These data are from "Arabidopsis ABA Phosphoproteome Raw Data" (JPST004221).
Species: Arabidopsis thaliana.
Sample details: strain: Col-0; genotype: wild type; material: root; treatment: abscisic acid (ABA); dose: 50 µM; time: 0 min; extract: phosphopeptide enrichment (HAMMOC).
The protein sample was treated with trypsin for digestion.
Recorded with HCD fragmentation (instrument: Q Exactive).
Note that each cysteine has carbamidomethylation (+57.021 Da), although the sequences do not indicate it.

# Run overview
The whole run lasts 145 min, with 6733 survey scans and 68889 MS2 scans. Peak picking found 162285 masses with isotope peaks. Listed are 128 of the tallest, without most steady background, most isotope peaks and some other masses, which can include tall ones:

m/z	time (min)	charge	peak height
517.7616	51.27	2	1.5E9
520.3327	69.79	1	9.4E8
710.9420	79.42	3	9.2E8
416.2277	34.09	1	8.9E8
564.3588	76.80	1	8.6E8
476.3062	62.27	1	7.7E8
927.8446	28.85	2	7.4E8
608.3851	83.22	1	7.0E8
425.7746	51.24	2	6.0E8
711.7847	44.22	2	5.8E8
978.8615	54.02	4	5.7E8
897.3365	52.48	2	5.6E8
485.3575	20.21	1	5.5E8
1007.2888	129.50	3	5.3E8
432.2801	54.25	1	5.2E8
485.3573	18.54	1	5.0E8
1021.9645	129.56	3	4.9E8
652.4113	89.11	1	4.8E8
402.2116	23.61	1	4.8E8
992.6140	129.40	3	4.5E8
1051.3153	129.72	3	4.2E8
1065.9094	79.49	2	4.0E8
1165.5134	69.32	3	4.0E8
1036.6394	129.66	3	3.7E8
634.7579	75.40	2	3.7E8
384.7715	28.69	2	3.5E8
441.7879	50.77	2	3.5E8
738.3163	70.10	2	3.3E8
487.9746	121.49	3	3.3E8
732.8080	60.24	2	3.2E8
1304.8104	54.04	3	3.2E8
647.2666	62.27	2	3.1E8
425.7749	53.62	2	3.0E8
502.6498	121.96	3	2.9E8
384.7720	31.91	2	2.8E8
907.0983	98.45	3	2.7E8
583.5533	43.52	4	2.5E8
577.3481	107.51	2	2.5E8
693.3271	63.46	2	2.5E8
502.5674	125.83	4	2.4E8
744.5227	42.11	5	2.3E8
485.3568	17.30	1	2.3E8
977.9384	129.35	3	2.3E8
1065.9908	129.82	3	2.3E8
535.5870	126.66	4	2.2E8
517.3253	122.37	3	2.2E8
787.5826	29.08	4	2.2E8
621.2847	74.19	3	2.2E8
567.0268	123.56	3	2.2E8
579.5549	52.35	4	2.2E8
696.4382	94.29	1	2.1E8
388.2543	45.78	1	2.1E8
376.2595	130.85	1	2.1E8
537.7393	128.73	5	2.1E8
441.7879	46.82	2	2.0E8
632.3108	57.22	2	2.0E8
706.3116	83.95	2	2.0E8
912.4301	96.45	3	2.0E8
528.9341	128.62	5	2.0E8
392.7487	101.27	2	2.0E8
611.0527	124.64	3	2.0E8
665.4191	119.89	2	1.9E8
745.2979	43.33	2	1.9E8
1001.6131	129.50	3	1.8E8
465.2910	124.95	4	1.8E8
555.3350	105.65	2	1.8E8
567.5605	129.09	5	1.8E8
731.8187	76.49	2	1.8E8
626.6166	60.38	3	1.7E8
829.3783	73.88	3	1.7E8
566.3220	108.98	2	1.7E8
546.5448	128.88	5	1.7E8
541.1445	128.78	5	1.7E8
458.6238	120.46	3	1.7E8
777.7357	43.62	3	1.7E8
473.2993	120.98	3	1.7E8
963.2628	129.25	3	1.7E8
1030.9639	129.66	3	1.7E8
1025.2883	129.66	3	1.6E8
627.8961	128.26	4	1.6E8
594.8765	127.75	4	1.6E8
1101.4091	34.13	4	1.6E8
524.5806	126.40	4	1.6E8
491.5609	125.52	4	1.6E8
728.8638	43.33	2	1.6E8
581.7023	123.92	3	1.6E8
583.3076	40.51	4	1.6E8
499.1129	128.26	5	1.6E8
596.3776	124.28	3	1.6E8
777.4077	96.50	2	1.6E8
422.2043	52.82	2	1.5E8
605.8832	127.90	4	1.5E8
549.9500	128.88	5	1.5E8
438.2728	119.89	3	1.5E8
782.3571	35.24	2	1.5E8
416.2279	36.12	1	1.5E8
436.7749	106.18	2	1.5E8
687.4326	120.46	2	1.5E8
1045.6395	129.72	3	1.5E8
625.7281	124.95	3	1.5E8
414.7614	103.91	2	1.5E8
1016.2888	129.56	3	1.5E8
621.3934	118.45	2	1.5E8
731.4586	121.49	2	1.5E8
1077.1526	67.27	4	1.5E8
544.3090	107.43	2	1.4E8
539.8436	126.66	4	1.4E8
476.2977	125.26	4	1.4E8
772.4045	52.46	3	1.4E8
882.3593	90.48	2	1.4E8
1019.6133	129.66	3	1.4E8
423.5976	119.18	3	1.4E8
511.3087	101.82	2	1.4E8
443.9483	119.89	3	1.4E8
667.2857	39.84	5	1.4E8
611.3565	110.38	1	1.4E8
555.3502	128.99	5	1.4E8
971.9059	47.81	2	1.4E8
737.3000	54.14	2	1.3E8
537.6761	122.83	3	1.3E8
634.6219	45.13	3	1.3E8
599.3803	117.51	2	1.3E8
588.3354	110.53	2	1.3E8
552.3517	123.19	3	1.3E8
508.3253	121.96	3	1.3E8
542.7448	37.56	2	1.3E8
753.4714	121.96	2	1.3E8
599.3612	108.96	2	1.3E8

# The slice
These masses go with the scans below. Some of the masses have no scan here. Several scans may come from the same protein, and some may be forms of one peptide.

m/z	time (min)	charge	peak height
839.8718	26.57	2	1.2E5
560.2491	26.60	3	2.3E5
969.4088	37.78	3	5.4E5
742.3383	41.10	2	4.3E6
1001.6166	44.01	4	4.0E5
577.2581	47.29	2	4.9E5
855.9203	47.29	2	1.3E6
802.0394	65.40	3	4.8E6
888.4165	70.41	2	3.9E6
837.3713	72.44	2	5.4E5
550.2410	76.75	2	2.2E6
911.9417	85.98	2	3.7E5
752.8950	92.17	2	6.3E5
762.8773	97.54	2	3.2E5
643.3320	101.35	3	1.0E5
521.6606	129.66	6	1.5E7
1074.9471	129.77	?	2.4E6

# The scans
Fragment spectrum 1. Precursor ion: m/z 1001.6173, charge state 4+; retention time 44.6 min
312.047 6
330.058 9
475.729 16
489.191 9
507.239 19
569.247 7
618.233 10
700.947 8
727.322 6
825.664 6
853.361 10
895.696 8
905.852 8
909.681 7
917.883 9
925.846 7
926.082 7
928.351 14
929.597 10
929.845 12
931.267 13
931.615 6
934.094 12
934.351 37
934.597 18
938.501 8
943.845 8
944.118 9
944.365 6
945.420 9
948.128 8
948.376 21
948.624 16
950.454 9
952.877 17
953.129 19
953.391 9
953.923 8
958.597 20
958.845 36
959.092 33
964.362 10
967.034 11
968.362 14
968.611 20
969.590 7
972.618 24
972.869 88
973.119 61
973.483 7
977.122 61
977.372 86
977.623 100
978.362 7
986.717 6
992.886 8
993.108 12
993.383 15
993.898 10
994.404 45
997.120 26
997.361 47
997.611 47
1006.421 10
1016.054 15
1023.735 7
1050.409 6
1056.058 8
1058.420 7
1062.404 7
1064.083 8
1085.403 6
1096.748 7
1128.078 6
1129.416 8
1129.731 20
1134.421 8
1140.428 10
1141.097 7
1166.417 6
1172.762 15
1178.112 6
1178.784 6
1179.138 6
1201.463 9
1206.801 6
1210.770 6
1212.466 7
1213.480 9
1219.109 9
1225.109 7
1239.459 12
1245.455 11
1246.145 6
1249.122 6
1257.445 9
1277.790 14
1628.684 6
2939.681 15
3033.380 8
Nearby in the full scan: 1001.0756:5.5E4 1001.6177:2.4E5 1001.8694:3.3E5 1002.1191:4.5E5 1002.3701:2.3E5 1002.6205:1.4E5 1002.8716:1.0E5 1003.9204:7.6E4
Possible peptides: no confident match

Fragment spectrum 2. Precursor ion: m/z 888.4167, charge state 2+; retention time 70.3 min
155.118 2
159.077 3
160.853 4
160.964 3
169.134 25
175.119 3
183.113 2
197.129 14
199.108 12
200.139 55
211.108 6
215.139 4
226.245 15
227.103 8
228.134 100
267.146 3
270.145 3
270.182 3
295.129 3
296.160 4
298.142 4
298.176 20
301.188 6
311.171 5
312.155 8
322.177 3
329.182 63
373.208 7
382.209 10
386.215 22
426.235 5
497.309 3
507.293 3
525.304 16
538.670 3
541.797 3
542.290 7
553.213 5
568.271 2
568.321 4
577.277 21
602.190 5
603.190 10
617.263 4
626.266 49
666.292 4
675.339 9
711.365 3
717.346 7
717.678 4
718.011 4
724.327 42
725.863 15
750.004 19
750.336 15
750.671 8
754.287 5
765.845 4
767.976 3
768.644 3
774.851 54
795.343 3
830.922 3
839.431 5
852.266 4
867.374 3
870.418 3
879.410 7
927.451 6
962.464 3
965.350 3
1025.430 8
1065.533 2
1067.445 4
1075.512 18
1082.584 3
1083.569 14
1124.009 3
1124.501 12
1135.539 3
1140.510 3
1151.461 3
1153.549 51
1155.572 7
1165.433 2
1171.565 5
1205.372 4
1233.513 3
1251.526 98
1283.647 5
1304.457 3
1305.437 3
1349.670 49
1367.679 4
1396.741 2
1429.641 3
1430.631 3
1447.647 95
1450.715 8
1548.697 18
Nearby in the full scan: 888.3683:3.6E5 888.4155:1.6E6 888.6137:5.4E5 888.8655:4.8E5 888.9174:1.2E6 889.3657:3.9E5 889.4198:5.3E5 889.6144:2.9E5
Possible peptides:
- NITPVPETEELS[Phospho]PNR (prob. 99%)
Source protein: Polyketide cyclase/dehydrase/lipid transport superfamily protein (At5g06440, A0A5S9Y1X7)
Ions assigned: y1 at 175.119 | y3 at 386.215 | y4 at 553.213 | y5 at 666.292 | y6 at 795.343 | y8 at 1025.430 | y10 at 1251.526 | y10++ at 626.266 | y12 at 1447.647 | y12++ at 724.327 | y13 at 1548.697 | y13++ at 774.851 | b2 at 228.134 | b3 at 329.182 | b4 at 426.235 | b5 at 525.304 | y5-H3PO4 at 568.321 | y8-H3PO4 at 927.451 | y10-H3PO4 at 1153.549 | y10-H2O at 1233.513 | y10-H3PO4++ at 577.277 | y10-H2O++ at 617.263 | y12-H3PO4 at 1349.670 | y12-H2O at 1429.641 | y12-NH3 at 1430.631 | y12-H3PO4++ at 675.339 | y13-H3PO4 at 1450.715 | y13-H3PO4++ at 725.863 | y13-H2O++ at 765.845 | b2-NH3 at 211.108 | b3-H2O at 311.171 | b3-NH3 at 312.155 | b5-H2O at 507.293 | a2 at 200.139 | a3 at 301.188 | a5 at 497.309 | precursor-H3PO4++ at 839.431 | precursor-H2O++ at 879.410 | internal PV-CO at 169.134 | internal PV at 197.129 | internal TP at 199.108 | internal IT at 215.139 | internal PE at 227.103 | internal TPV at 298.176

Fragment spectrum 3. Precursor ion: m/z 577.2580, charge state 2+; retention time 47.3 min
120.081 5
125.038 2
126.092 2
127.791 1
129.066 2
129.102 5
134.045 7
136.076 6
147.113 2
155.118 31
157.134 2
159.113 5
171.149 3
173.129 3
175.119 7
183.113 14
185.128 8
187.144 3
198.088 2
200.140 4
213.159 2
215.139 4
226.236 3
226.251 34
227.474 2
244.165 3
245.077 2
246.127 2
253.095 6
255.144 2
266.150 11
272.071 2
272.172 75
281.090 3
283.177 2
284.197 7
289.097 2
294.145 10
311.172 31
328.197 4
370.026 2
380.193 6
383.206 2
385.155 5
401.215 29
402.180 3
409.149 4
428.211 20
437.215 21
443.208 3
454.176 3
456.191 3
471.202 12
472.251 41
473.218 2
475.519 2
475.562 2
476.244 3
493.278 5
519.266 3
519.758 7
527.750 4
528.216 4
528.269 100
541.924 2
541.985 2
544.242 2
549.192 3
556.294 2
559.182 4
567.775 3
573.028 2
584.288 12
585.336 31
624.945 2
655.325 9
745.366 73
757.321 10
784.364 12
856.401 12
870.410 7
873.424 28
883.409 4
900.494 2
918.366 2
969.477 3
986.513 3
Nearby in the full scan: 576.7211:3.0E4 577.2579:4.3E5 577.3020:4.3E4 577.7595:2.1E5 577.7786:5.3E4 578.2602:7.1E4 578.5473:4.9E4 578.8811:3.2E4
Possible peptides:
- S[Phospho]IQCLAEPR (prob. 99%)
Source protein: Protein PIN-LIKES 2 (PILS2, Q9C999)
Ions assigned: y1 at 175.119 | y2 at 272.172 | y3 at 401.215 | y4 at 472.251 | y5 at 585.336 | y6 at 745.366 | y7 at 873.424 | y7++ at 437.215 | y8 at 986.513 | b2 at 281.090 | b3 at 409.149 | y2-NH3 at 255.144 | y3-H2O at 383.206 | y7-NH3 at 856.401 | y7-H2O++ at 428.211 | y8-NH3 at 969.477 | b2-H3PO4 at 183.113 | b3-H3PO4 at 311.172 | b4-H3PO4 at 471.202 | b5-H3PO4 at 584.288 | b6-H3PO4 at 655.325 | b7-H3PO4 at 784.364 | a2 at 253.095 | precursor-H3PO4++ at 528.269 | internal LA-CO at 157.134 | internal LA at 185.128 | internal QC at 289.097 | internal IQC at 402.180 | internal QCLA at 473.218

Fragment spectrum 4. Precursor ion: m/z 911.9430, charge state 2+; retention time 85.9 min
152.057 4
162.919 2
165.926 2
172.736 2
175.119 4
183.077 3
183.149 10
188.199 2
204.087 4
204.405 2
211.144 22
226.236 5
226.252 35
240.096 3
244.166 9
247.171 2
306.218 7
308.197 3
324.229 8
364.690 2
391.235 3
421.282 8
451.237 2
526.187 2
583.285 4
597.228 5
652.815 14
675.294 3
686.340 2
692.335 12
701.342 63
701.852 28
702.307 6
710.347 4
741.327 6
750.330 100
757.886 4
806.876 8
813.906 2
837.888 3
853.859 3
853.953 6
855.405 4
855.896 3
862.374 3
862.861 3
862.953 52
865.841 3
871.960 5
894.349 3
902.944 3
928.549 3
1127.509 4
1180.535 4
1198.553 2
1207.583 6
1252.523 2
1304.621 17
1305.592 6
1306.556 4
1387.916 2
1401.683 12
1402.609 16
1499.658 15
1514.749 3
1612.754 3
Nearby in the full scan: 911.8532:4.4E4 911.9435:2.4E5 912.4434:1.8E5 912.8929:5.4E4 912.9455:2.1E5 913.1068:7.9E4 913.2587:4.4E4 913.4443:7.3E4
Possible peptides:
- IPLPPPVQSGSS[Phospho]FSSSR (prob. 45%)
- IPLPPPVQSGS[Phospho]SFSSSR (prob. 30%)
- IPLPPPVQS[Phospho]GSSFSSSR (prob. 15%)
Source protein: E3 ubiquitin-protein ligase RGLG1 (RGLG1, Q9SS90)
Ions assigned under the best match: y1 at 175.119 | y5 at 583.285 | y8 at 894.349 | y13 at 1402.609 | y14 at 1499.658 | y14++ at 750.330 | y15 at 1612.754 | y15++ at 806.876 | y16++ at 855.405 | b2 at 211.144 | b3 at 324.229 | b4 at 421.282 | y12-H3PO4 at 1207.583 | y13-H3PO4 at 1304.621 | y13-H3PO4++ at 652.815 | y14-H3PO4 at 1401.683 | y14-H3PO4++ at 701.342 | y14-H2O++ at 741.327 | y15-H3PO4 at 1514.749 | y15-H3PO4++ at 757.886 | b3-H2O at 306.218 | a2 at 183.149 | precursor-H3PO4++ at 862.953 | precursor-H2O++ at 902.944 | internal PLP at 308.197 | internal PPPV at 391.235

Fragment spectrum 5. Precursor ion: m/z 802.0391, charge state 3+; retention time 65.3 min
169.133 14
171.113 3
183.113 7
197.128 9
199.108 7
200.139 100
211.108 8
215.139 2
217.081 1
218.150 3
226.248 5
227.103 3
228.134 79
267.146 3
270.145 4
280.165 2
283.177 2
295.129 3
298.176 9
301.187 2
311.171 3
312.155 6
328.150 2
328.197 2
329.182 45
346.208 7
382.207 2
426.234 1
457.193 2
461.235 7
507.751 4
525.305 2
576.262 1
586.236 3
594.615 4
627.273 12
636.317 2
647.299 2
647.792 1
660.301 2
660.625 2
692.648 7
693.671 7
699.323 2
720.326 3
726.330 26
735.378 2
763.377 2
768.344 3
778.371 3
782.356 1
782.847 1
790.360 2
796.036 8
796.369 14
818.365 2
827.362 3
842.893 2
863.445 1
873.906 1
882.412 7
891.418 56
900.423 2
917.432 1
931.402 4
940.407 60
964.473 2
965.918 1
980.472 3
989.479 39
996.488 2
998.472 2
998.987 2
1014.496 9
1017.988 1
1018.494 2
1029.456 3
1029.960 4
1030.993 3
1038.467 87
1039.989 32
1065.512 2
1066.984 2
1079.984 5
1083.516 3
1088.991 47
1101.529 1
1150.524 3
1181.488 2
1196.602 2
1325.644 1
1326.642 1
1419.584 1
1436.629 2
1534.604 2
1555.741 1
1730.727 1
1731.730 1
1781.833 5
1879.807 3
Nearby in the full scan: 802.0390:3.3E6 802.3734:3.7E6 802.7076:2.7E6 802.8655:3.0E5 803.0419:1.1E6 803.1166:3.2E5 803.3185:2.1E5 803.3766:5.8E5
Relative to scan 2, this peptide measures about 628.28 Da heavier. The peaks in common include scan 2's b2, b3, b4 and b5. Shifted by that mass, divided by the ion's charge: scan 2's y3 to 1014.496 (y9 here), y4 to 1181.488 (y10 here), y10 to 1879.807 (y16 here), y10++ to 940.407 (y16++ here), y12++ to 1038.467 (y18++ here).
Possible peptides:
- NITPVPETEELS[Phospho]PNRADDQAK (prob. 99%)
Source protein: Polyketide cyclase/dehydrase/lipid transport superfamily protein (At5g06440, A0A5S9Y1X7)
Ions assigned: y2 at 218.150 | y3 at 346.208 | y4 at 461.235 | y5 at 576.262 | y6 at 647.299 | y9 at 1014.496 | y9++ at 507.751 | y10 at 1181.488 | y11++ at 647.792 | y14++ at 827.362 | y16 at 1879.807 | y16++ at 940.407 | y18++ at 1038.467 | y18+++ at 692.648 | y19++ at 1088.991 | y19+++ at 726.330 | b2 at 228.134 | b3 at 329.182 | b4 at 426.234 | b5 at 525.305 | b18++ at 1029.960 | y3-H2O at 328.197 | y8-NH3 at 900.423 | y9-H2O at 996.488 | y10-H3PO4 at 1083.516 | y11-H3PO4 at 1196.602 | y12-H3PO4 at 1325.644 | y14-H3PO4 at 1555.741 | y14-H3PO4++ at 778.371 | y15-H3PO4++ at 842.893 | y16-H3PO4 at 1781.833 | y16-H3PO4++ at 891.418 | y16-H2O++ at 931.402 | y18-H3PO4++ at 989.479 | y18-H2O++ at 1029.456 | y19-H2O++ at 1079.984 | b2-NH3 at 211.108 | b3-H2O at 311.171 | b3-NH3 at 312.155 | a2 at 200.139 | a3 at 301.187 | precursor-H2O+++ at 796.036 | precursor-NH3+++ at 796.369 | internal PV-CO at 169.133 | internal TP-CO at 171.113 | internal PV at 197.128 | internal TP at 199.108 | internal IT at 215.139 | internal PE at 227.103 | internal TPV-H2O at 280.165 | internal TPV at 298.176 | internal PET at 328.150 | internal PETE at 457.193 | internal PETEE at 586.236 | internal PETEEL at 699.323 | y12-H3PO4 iso1 at 1326.642

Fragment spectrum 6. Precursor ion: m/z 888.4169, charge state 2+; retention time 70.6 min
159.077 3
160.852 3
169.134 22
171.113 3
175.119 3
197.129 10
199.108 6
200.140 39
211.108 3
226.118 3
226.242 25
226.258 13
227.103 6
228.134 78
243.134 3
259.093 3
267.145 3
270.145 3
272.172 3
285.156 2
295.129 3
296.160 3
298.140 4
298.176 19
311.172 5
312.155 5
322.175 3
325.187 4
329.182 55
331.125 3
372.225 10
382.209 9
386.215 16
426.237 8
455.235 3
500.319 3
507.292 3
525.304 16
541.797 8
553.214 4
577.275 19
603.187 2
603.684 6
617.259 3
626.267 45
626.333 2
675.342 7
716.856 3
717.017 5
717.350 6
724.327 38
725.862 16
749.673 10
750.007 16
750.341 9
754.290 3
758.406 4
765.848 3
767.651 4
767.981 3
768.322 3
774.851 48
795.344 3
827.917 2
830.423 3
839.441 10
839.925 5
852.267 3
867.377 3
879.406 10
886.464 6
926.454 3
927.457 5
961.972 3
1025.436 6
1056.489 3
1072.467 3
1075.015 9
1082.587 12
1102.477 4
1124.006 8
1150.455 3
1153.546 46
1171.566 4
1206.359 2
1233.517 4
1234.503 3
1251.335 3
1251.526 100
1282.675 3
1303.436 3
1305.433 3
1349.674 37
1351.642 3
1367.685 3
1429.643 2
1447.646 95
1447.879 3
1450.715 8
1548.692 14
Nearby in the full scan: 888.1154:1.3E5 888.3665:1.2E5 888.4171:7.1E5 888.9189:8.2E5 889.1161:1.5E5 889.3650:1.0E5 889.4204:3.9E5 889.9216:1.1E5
Same precursor as scan 2 and at about the same time. Shared peaks include scan 2's y6, y8, y10, y10++, y12, y12++, y13 and y13++.
Possible peptides:
- NITPVPETEELS[Phospho]PNR (prob. 99%)
Source protein: Polyketide cyclase/dehydrase/lipid transport superfamily protein (At5g06440, A0A5S9Y1X7)
Ions assigned: y1 at 175.119 | y3 at 386.215 | y4 at 553.214 | y6 at 795.344 | y8 at 1025.436 | y10 at 1251.526 | y10++ at 626.267 | y12 at 1447.646 | y12++ at 724.327 | y13 at 1548.692 | y13++ at 774.851 | b2 at 228.134 | b3 at 329.182 | b4 at 426.237 | b5 at 525.304 | y4-H3PO4 at 455.235 | y8-H3PO4 at 927.457 | y9-H3PO4 at 1056.489 | y10-H3PO4 at 1153.546 | y10-H2O at 1233.517 | y10-NH3 at 1234.503 | y10-H3PO4++ at 577.275 | y10-H2O++ at 617.259 | y12-H3PO4 at 1349.674 | y12-H2O at 1429.643 | y12-H3PO4++ at 675.342 | y13-H3PO4 at 1450.715 | y13-H3PO4++ at 725.862 | y13-H2O++ at 765.848 | b2-NH3 at 211.108 | b3-H2O at 311.172 | b3-NH3 at 312.155 | b5-H2O at 507.292 | a2 at 200.140 | precursor-H2O++ at 879.406 | internal PV-CO at 169.134 | internal TP-CO at 171.113 | internal PV at 197.129 | internal TP at 199.108 | internal PE at 227.103 | internal EL at 243.134 | internal EE at 259.093 | internal TPV at 298.176

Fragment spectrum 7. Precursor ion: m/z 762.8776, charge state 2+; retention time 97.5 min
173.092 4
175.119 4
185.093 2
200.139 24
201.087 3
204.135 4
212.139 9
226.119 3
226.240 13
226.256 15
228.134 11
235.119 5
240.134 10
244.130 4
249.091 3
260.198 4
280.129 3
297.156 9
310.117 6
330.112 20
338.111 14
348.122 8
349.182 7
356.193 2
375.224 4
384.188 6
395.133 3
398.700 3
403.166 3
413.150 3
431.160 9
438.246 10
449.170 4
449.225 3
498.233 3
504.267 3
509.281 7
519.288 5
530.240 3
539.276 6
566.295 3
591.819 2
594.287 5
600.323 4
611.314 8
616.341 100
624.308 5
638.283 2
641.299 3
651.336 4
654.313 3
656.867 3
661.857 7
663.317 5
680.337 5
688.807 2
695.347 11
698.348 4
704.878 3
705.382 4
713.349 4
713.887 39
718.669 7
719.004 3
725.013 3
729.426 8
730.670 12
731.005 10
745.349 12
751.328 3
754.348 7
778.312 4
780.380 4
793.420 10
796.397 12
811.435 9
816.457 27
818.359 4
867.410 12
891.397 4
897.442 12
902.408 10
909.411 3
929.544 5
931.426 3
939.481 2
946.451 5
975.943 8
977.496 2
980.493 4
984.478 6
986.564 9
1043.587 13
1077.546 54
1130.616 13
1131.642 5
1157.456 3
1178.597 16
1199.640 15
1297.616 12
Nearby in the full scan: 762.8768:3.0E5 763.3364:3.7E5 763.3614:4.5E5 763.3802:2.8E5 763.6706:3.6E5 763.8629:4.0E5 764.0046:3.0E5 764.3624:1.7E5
Possible peptides:
- NIS[Phospho]SGGLSIPGLSSR (prob. 99%)
Source protein: Probable NOT transcription complex subunit VIP2 (VIP2, Q9FPW4)
Ions assigned: y1 at 175.119 | y3 at 349.182 | y5 at 519.288 | y6 at 616.341 | y7 at 729.426 | y8 at 816.457 | y9 at 929.544 | y10 at 986.564 | y11 at 1043.587 | y12 at 1130.616 | y13 at 1297.616 | b2 at 228.134 | b3 at 395.133 | b9 at 909.411 | y13-H3PO4 at 1199.640 | y13-H3PO4++ at 600.323 | y14-H3PO4++ at 656.867 | b3-H3PO4 at 297.156 | b4-H3PO4 at 384.188 | b6-H3PO4 at 498.233 | b7-H3PO4 at 611.314 | b8-H3PO4 at 698.348 | b8-H2O at 778.312 | b9-H3PO4 at 811.435 | b9-H2O at 891.397 | a2 at 200.139 | precursor-H3PO4++ at 713.887
Likely interfering peptide: EAM[Oxidation]TPLSEFEDKL (2+, m/z 763.36): b2 at 201.087 | y2 at 260.198 | b3 at 348.122 | y3 at 375.224 | b4 at 449.170 | y4 at 504.267 | y5 at 651.336 | y6 at 780.380 | y7 at 867.410 | y8 at 980.493 | y9 at 1077.546 | y10 at 1178.597

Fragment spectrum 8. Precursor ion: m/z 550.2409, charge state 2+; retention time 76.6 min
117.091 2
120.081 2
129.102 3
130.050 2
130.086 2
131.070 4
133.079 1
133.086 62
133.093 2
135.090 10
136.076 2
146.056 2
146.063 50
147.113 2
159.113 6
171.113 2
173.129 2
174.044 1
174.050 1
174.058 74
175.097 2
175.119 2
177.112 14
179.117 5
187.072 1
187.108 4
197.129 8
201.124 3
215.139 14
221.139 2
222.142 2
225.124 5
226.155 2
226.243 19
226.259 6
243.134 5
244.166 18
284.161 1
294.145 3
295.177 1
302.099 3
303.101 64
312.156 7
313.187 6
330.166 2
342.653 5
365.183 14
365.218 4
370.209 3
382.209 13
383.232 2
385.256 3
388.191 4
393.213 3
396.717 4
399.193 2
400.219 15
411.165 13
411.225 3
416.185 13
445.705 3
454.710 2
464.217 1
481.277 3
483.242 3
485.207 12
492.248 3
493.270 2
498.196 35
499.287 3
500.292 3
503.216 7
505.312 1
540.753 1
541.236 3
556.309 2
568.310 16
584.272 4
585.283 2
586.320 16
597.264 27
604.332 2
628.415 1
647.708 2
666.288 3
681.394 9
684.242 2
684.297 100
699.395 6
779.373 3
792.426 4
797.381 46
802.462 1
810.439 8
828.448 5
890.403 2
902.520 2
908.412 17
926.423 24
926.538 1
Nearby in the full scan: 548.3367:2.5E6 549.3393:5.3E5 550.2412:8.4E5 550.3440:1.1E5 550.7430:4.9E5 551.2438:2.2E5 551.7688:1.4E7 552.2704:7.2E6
Possible peptides:
- [Acetyl]-MELSVSS[Phospho]PK (prob. 99%)
Source protein: Zinc finger CCCH domain-containing protein 41 (At3g27700, Q9LVX1)
Ions assigned: y1 at 147.113 | y2 at 244.166 | y3 at 411.165 | y4 at 498.196 | y5 at 597.264 | y6 at 684.297 | y6++ at 342.653 | y7 at 797.381 | y7++ at 399.193 | y8 at 926.423 | b1 at 174.058 | b2 at 303.101 | b3 at 416.185 | b4 at 503.216 | y1-H2O at 129.102 | y1-NH3 at 130.086 | y2-H2O at 226.155 | y3-H3PO4 at 313.187 | y4-H3PO4 at 400.219 | y5-H3PO4 at 499.287 | y6-H3PO4 at 586.320 | y6-H2O at 666.288 | y7-H2O at 779.373 | y8-H3PO4 at 828.448 | y8-H2O at 908.412 | y8-H2O++ at 454.710 | b4-H2O at 485.207 | b5-H2O at 584.272 | a1 at 146.063 | a3 at 388.191 | precursor-H2O++ at 541.236 | internal SV-CO at 159.113 | internal LS-CO at 173.129 | internal SV at 187.108 | internal LS at 201.124 | internal EL-CO at 215.139 | internal EL-H2O at 225.124 | internal EL at 243.134 | internal ELS-H2O at 312.156 | internal ELS at 330.166

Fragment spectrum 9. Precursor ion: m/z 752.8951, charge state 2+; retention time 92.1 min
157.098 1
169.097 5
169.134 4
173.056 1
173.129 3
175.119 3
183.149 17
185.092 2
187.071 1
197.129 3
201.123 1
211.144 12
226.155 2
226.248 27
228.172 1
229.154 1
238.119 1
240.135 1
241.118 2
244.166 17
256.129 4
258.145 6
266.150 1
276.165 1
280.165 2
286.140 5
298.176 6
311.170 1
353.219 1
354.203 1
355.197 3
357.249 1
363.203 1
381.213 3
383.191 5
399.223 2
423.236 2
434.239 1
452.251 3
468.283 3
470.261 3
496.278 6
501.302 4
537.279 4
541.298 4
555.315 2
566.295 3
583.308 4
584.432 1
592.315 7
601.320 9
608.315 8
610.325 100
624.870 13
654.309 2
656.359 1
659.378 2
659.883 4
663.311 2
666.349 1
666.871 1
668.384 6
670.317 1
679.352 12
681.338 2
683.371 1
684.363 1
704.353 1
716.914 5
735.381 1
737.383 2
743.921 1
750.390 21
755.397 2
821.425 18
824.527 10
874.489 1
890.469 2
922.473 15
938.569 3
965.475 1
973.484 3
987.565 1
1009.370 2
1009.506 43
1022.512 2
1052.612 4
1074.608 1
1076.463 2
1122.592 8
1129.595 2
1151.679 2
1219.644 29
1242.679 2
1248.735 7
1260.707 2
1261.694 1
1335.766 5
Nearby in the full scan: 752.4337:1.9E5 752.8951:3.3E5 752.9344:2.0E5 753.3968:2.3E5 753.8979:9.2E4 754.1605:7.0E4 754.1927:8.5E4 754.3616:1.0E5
Possible peptides:
- N[Deamidated]GIPLSTAAAANFTR (prob. 99%)
Source protein: Proteasome subunit beta type-2-B (PBD2, O24633)
Ions assigned: y1 at 175.119 | y2 at 276.165 | y3 at 423.236 | y4 at 537.279 | y5 at 608.315 | y6 at 679.352 | y7 at 750.390 | y8 at 821.425 | y9 at 922.473 | y10 at 1009.506 | y11 at 1122.592 | y12 at 1219.644 | y12++ at 610.325 | y13++ at 666.871 | b2 at 173.056 | b3 at 286.140 | b4 at 383.191 | b5 at 496.278 | b6 at 583.308 | b7 at 684.363 | b8 at 755.397 | y12-H2O++ at 601.320 | b7-H2O at 666.349 | b8-H2O at 737.383 | a3 at 258.145 | a4 at 355.197 | a5 at 468.283 | a6 at 555.315 | a7 at 656.359 | internal LS-CO at 173.129 | internal IP-CO at 183.149 | internal LS at 201.123 | internal IP at 211.144 | internal PLS-H2O at 280.165 | internal PLS at 298.176 | internal PLST at 399.223 | internal PLSTA at 470.261 | internal PLSTAA at 541.298

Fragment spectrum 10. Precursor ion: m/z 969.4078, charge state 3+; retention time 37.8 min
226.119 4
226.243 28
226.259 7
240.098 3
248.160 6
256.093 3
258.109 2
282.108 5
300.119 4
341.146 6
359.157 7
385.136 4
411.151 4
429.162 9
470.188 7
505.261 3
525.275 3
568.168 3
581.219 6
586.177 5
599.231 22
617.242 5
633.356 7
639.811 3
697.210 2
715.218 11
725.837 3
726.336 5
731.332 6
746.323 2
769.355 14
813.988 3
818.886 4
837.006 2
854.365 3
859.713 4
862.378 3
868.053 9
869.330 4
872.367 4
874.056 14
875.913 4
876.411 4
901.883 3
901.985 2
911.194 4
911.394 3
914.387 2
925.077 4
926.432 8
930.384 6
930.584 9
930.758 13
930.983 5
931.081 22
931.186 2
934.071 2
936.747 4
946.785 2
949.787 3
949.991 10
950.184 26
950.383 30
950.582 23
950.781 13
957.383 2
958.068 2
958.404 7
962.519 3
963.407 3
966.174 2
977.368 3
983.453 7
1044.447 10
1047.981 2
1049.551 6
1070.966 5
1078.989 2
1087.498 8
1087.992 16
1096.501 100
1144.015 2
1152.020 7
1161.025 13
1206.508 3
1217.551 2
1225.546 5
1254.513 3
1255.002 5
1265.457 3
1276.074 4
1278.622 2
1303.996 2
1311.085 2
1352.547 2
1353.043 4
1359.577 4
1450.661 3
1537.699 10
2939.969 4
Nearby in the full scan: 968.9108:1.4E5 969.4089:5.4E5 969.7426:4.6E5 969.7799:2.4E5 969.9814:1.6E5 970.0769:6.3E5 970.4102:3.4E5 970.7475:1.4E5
Possible peptides:
- TSS[Phospho]TEEPENTNVSGDNDSTLDKQETK (prob. 50%)
- TS[Phospho]STEEPENTNVSGDNDSTLDKQETK (prob. 25%)
- T[Phospho]SSTEEPENTNVSGDNDSTLDKQETK (prob. 20%)
Source protein: Zinc finger CCCH domain-containing protein 41 (At3g27700, Q9LVX1)
Ions assigned under the best match: y2 at 248.160 | y4 at 505.261 | y5 at 633.356 | y8 at 962.519 | y9 at 1049.551 | y9++ at 525.275 | y11 at 1278.622 | y11++ at 639.811 | y13 at 1450.661 | y13++ at 725.837 | y14 at 1537.699 | y14++ at 769.355 | y15++ at 818.886 | y16++ at 875.913 | y17++ at 926.432 | y18++ at 983.453 | y19++ at 1047.981 | y20++ at 1096.501 | y21++ at 1161.025 | y22++ at 1225.546 | y23++ at 1276.074 | y24++ at 1359.577 | b5 at 586.177 | b6 at 715.218 | y20-H2O++ at 1087.498 | y20-NH3++ at 1087.992 | y21-H2O++ at 1152.020 | b3-H3PO4 at 258.109 | b4-H3PO4 at 359.157 | b5-H2O at 568.168 | b6-H3PO4 at 617.242 | b6-H2O at 697.210 | b9-H3PO4 at 957.383 | precursor-H3PO4+++ at 936.747 | precursor-H2O+++ at 963.407 | internal PEN at 341.146 | internal EPEN at 470.188 | y16++ iso1 at 876.411

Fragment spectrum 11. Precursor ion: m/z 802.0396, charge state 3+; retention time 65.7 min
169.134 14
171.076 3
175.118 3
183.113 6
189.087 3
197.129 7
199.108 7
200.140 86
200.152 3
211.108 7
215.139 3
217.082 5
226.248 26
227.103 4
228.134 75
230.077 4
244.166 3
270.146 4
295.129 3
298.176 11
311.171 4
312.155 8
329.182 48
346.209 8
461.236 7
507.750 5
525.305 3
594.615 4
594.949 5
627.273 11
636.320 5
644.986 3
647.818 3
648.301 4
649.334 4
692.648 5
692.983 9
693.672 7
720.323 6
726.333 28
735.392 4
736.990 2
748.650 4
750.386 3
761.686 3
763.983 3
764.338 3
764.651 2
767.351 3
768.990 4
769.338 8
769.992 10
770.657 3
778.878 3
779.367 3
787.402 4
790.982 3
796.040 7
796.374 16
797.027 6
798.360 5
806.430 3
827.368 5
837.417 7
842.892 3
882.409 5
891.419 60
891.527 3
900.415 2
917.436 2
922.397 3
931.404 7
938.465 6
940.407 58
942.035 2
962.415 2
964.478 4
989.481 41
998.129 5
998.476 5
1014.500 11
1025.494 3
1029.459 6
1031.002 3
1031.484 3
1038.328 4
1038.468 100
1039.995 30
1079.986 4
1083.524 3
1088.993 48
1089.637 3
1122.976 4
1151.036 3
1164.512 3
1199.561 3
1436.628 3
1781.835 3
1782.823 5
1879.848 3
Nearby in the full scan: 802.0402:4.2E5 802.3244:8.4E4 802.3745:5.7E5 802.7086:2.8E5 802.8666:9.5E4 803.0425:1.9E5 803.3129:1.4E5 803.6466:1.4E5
The same precursor as scan 5 and at about the same time. Recurring here: scan 5's y9, y9++, y14++, y16++, y18++, y18+++, y19++ and y19+++.
Possible peptides:
- NITPVPETEELS[Phospho]PNRADDQAK (prob. 95%)
Source protein: Polyketide cyclase/dehydrase/lipid transport superfamily protein (At5g06440, A0A5S9Y1X7)
Ions assigned: y3 at 346.209 | y4 at 461.236 | y8 at 917.436 | y9 at 1014.500 | y9++ at 507.750 | y14++ at 827.368 | y16++ at 940.407 | y18++ at 1038.468 | y18+++ at 692.648 | y19++ at 1088.993 | y19+++ at 726.333 | b2 at 228.134 | b3 at 329.182 | b5 at 525.305 | y8-NH3 at 900.415 | y10-H3PO4 at 1083.524 | y15-H3PO4++ at 842.892 | y16-H3PO4 at 1781.835 | y16-H3PO4++ at 891.419 | y16-H2O++ at 931.404 | y18-H3PO4++ at 989.481 | y18-H2O++ at 1029.459 | y19-H3PO4++ at 1039.995 | y19-H2O++ at 1079.986 | b2-NH3 at 211.108 | b3-H2O at 311.171 | b3-NH3 at 312.155 | a2 at 200.140 | precursor-H2O+++ at 796.040 | internal PV-CO at 169.134 | internal PV at 197.129 | internal TP at 199.108 | internal IT at 215.139 | internal PE at 227.103 | internal TPV at 298.176 | y18+++ iso1 at 692.983 | precursor-H2O+++ iso1 at 796.374

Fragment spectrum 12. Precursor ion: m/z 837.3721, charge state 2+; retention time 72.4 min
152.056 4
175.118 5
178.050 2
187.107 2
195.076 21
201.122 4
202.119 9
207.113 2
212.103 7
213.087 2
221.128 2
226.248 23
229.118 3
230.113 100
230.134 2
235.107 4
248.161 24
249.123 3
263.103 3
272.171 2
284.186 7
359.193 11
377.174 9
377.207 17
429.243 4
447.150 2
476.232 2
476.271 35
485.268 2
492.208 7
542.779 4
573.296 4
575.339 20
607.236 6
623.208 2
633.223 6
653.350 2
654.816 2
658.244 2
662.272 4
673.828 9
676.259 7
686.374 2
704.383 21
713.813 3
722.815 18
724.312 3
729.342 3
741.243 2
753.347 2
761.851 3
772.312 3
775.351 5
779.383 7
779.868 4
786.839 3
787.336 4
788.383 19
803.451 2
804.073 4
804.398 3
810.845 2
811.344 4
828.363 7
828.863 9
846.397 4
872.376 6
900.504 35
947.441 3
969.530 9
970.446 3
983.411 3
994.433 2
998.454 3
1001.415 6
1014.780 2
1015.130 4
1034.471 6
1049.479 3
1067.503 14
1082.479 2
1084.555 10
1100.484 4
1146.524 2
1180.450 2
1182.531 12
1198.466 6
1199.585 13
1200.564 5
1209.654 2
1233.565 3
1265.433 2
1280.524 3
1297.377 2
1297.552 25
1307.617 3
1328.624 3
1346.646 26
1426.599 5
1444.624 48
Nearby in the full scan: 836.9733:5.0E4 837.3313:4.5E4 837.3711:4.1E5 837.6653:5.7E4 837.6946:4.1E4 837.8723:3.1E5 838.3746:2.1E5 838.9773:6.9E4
Possible peptides:
- TQFDDS[Phospho]PVEVVETK (prob. 99%)
Source protein: Urb2/Npa2 family protein (At4g30150, F4JPJ1)
Ions assigned: y2 at 248.161 | y3 at 377.207 | y4 at 476.271 | y5 at 575.339 | y6 at 704.383 | y7 at 803.451 | y8 at 900.504 | y9 at 1067.503 | y10 at 1182.531 | y12 at 1444.624 | y12++ at 722.815 | y13++ at 786.839 | b2 at 230.113 | b4 at 492.208 | b5 at 607.236 | b10 at 1198.466 | y3-H2O at 359.193 | y6-H2O at 686.374 | y9-H3PO4 at 969.530 | y9-H3PO4++ at 485.268 | y10-H3PO4 at 1084.555 | y10-H3PO4++ at 542.779 | y11-H3PO4 at 1199.585 | y12-H3PO4 at 1346.646 | y12-H3PO4++ at 673.828 | y12-H2O++ at 713.813 | b2-H2O at 212.103 | b2-NH3 at 213.087 | b6-H3PO4 at 676.259 | b8-H3PO4 at 872.376 | b9-H3PO4 at 1001.415 | b10-H3PO4 at 1100.484 | b10-H2O at 1180.450 | a2 at 202.119 | precursor-H3PO4++ at 788.383 | precursor-H2O++ at 828.363 | precursor-NH3++ at 828.863 | internal VE-CO at 201.122 | internal VE at 229.118 | internal FD-CO at 235.107 | internal FD at 263.103 | internal PVEVVE at 653.350 | y13++ iso1 at 787.336

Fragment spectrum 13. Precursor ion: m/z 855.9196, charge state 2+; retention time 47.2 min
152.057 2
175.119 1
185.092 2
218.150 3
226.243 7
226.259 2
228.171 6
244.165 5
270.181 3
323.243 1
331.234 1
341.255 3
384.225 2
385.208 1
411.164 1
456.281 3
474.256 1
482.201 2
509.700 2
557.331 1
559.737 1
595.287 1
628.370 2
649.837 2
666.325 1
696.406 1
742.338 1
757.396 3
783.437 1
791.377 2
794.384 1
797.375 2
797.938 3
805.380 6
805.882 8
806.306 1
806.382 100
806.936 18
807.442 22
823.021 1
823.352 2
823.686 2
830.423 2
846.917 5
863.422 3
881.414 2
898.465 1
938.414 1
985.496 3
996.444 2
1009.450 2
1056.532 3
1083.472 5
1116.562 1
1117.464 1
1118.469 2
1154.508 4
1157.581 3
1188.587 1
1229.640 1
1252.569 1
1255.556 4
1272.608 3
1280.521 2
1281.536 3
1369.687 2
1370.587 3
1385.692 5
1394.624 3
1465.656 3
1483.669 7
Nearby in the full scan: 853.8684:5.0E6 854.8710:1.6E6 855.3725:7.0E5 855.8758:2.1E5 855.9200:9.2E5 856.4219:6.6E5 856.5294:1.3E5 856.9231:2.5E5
Possible peptides:
- VKLDTASDSGAAIAS[Phospho]PK (prob. 99%)
Source protein: Zinc finger CCCH domain-containing protein 41 (At3g27700, Q9LVX1)
Ions assigned: y2 at 244.165 | y3 at 411.164 | y4 at 482.201 | y5 at 595.287 | y6 at 666.325 | y8 at 794.384 | y9 at 881.414 | y10 at 996.444 | y11 at 1083.472 | y12 at 1154.508 | y13 at 1255.556 | y14 at 1370.587 | y15 at 1483.669 | y15++ at 742.338 | y16++ at 806.382 | b2 at 228.171 | b3 at 341.255 | b4 at 456.281 | b5 at 557.331 | b6 at 628.370 | b8 at 830.423 | b12 at 1116.562 | b13 at 1229.640 | y4-H3PO4 at 384.225 | y8-H3PO4 at 696.406 | y9-H3PO4 at 783.437 | y10-H3PO4 at 898.465 | y11-H3PO4 at 985.496 | y12-H3PO4 at 1056.532 | y13-H3PO4 at 1157.581 | y14-H3PO4 at 1272.608 | y15-H3PO4 at 1385.692 | y15-H2O at 1465.656 | y16-H3PO4++ at 757.396 | y16-H2O++ at 797.375 | b3-H2O at 323.243 | b15-H3PO4 at 1369.687 | precursor-H3PO4++ at 806.936 | precursor-H2O++ at 846.917 | precursor-H3PO4++ iso1 at 807.442

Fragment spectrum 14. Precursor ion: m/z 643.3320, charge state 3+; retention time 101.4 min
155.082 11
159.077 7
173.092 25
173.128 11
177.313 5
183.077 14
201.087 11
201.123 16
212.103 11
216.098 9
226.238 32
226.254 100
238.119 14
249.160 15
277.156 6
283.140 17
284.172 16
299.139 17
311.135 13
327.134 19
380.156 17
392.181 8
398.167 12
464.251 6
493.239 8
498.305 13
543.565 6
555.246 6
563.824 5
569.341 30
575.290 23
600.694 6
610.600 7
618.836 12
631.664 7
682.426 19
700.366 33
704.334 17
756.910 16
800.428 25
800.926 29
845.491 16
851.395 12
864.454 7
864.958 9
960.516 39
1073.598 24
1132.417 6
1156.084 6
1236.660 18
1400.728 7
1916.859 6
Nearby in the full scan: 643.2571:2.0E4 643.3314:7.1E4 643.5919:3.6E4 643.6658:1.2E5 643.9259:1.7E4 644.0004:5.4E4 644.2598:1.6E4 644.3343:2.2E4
Possible peptides:
- EAGASLYYIDYIATLHK (prob. 99%)
Source protein: Proteasome subunit beta type-2-B (PBD2, O24633)
Ions assigned: y2 at 284.172 | y4 at 498.305 | y5 at 569.341 | y6 at 682.426 | y7 at 845.491 | y8 at 960.516 | y9 at 1073.598 | y10 at 1236.660 | y10++ at 618.836 | y11++ at 700.366 | y12++ at 756.910 | y13++ at 800.428 | y15++ at 864.454 | b2 at 201.087 | b2-H2O at 183.077 | b4-H2O at 311.135 | b5-H2O at 398.167 | a2 at 173.092 | internal AS at 159.077 | internal SL-CO at 173.128 | internal SL at 201.123 | internal GAS at 216.098 | internal LY-CO at 249.160 | internal LY at 277.156 | internal YY-CO at 299.139 | internal YY at 327.134 | internal YID at 392.181 | internal YYID at 555.246 | y13++ iso1 at 800.926 | y15++ iso1 at 864.958

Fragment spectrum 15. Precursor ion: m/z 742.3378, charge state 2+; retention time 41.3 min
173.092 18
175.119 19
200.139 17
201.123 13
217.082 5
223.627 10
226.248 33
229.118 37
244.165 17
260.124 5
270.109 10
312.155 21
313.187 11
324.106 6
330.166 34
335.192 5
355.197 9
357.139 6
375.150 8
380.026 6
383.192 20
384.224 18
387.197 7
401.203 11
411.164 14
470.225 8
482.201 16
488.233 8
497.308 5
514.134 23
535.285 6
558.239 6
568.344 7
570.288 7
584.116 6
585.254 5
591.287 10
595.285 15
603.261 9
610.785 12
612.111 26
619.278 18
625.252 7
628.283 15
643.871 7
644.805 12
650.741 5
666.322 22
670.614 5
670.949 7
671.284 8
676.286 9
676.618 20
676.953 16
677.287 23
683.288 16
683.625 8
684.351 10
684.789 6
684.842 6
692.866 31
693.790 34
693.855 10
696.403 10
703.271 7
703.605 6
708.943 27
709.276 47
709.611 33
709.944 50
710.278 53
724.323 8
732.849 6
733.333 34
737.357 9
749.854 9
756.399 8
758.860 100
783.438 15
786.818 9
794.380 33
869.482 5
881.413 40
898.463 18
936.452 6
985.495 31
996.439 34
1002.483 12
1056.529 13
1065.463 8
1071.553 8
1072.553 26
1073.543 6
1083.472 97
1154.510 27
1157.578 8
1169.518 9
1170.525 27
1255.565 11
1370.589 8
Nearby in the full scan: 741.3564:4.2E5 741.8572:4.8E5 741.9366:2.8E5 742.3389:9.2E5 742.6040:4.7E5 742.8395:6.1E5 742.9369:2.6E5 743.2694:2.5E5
Relative to scan 13, the neutral mass is about 227.16 Da lighter. Shared peaks include that scan's y6, y8, y9, y10, y11, y12, y13 and y14. Moved by the same mass: scan 13's b4 to 229.118 (b2 here), b5 to 330.166 (b3 here), b6 to 401.203 (b4 here), b8 to 603.261 (b6 here), b13 to 1002.483 (b11 here).
Possible peptides:
- LDTASDSGAAIAS[Phospho]PK (prob. 99%)
Source protein: Zinc finger CCCH domain-containing protein 41 (At3g27700, Q9LVX1)
Ions assigned: y2 at 244.165 | y3 at 411.164 | y4 at 482.201 | y5 at 595.285 | y6 at 666.322 | y7 at 737.357 | y8 at 794.380 | y9 at 881.413 | y10 at 996.439 | y11 at 1083.472 | y12 at 1154.510 | y13 at 1255.565 | y13++ at 628.283 | y14 at 1370.589 | b2 at 229.118 | b3 at 330.166 | b4 at 401.203 | b5 at 488.233 | b6 at 603.261 | b11 at 1002.483 | y3-H3PO4 at 313.187 | y4-H3PO4 at 384.224 | y5-H3PO4 at 497.308 | y6-H3PO4 at 568.344 | y8-H3PO4 at 696.403 | y9-H3PO4 at 783.438 | y10-H3PO4 at 898.463 | y11-H3PO4 at 985.495 | y11-H2O at 1065.463 | y12-H3PO4 at 1056.529 | y13-H3PO4 at 1157.578 | y13-H2O++ at 619.278 | y14-NH3++ at 677.287 | b3-H2O at 312.155 | b4-H2O at 383.192 | b5-H2O at 470.225 | b6-H2O at 585.254 | a2 at 201.123 | precursor-H2O++ at 733.333 | internal TA at 173.092 | internal DT at 217.082 | internal TAS at 260.124 | internal DTAS at 375.150

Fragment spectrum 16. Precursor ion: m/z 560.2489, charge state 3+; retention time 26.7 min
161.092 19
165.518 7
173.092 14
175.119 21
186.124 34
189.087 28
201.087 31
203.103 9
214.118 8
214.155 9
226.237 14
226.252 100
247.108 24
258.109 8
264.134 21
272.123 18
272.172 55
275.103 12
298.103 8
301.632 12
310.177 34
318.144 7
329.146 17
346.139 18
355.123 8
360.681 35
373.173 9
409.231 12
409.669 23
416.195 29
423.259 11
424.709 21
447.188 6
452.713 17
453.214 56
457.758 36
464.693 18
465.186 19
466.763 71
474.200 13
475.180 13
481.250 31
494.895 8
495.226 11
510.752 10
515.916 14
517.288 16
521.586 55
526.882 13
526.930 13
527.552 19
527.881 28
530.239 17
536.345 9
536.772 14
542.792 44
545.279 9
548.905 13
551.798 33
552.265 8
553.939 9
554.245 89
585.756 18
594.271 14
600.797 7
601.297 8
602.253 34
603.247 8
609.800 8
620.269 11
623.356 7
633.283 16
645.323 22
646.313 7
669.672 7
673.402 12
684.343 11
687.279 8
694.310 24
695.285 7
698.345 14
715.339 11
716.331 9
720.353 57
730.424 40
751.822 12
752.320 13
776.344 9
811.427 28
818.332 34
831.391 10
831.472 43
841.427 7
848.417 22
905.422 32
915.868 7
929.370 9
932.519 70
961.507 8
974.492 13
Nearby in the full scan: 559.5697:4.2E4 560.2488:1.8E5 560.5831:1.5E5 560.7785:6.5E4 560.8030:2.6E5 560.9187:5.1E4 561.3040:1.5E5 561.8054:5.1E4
Possible peptides:
- QYAEQIQGGS[Phospho]QHPR (prob. 99%)
Source protein: SPX domain-containing membrane protein At1g63010 (At1g63010, Q2V4F9)
Ions assigned: y1 at 175.119 | y2 at 272.172 | y3 at 409.231 | y7 at 818.332 | y7++ at 409.669 | y9++ at 530.239 | y10++ at 594.271 | y12++ at 694.310 | b5 at 620.269 | y7-H3PO4 at 720.353 | y7-H3PO4++ at 360.681 | y8-H3PO4 at 848.417 | y8-NH3 at 929.370 | y8-H3PO4++ at 424.709 | y8-H2O++ at 464.693 | y8-NH3++ at 465.186 | y9-H3PO4++ at 481.250 | y10-H3PO4++ at 545.279 | y10-NH3++ at 585.756 | y11-H3PO4++ at 609.800 | y12-H3PO4++ at 645.323 | b2-NH3 at 275.103 | b3-NH3 at 346.139 | b4-H2O at 474.200 | b4-NH3 at 475.180 | b5-H2O at 602.253 | b5-NH3 at 603.247 | b6-H2O at 715.339 | b6-NH3 at 716.331 | b12-H2O++ at 695.285 | a2 at 264.134 | precursor-H2O+++ at 554.245 | internal AEQ at 329.146
Likely interfering peptide: STTTGHLIYK (2+, m/z 560.80): b2 at 189.087 | y2 at 310.177 | y3 at 423.259 | y4 at 536.345 | y5 at 673.402 | b7 at 698.345 | y6 at 730.424 | b8 at 811.427 | y7 at 831.472 | y8 at 932.519 | b9 at 974.492

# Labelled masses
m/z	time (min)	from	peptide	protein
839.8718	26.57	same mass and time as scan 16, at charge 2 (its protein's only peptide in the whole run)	QYAEQIQGGS[Phospho]QHPR	At1g63010 (rests on one peptide)
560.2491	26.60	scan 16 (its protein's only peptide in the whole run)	QYAEQIQGGS[Phospho]QHPR	At1g63010 (rests on one peptide)
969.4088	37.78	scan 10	TSS[Phospho]TEEPENTNVSGDNDSTLDKQETK (site uncertain)	At3g27700
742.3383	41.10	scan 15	LDTASDSGAAIAS[Phospho]PK	At3g27700
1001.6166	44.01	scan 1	unknown	-
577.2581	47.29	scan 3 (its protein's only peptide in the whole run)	S[Phospho]IQCLAEPR	PILS2 (rests on one peptide)
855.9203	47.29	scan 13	VKLDTASDSGAAIAS[Phospho]PK	At3g27700
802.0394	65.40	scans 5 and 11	NITPVPETEELS[Phospho]PNRADDQAK	Polyketide cyclase/dehydrase/lipid transport superfamily protein (A0A5S9Y1X7)
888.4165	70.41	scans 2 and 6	NITPVPETEELS[Phospho]PNR	Polyketide cyclase/dehydrase/lipid transport superfamily protein (A0A5S9Y1X7)
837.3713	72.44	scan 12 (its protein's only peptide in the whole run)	TQFDDS[Phospho]PVEVVETK	Urb2/Npa2 family protein (F4JPJ1) (rests on one peptide)
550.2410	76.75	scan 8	[Acetyl]-MELSVSS[Phospho]PK	At3g27700
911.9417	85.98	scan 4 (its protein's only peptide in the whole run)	IPLPPPVQSGSS[Phospho]FSSSR (site uncertain)	RGLG1 (rests on one peptide)
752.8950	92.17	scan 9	N[Deamidated]GIPLSTAAAANFTR	PBD2
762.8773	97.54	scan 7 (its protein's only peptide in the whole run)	NIS[Phospho]SGGLSIPGLSSR	VIP2 (rests on one peptide)
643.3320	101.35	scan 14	EAGASLYYIDYIATLHK	PBD2
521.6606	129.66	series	likely a PEG-type polymer or detergent, one of a series 44.026 Da apart in neutral mass	-
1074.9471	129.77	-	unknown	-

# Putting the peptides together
- Scans 2, 5, 6 and 11: 2 peptides of Polyketide cyclase/dehydrase/lipid transport superfamily protein (At5g06440, A0A5S9Y1X7). These scans cover residues 405-425 of its 486 residues.
- Scans 8, 10, 13 and 15: 4 peptides of Zinc finger CCCH domain-containing protein 41 (At3g27700, Q9LVX1). These scans cover residues 1-9, 643-659 and 847-872 of its 908 residues.
- Scans 9 and 14: 2 peptides of Proteasome subunit beta type-2-B (PBD2, O24633). These scans cover residues 71-85 and 109-125 of its 199 residues.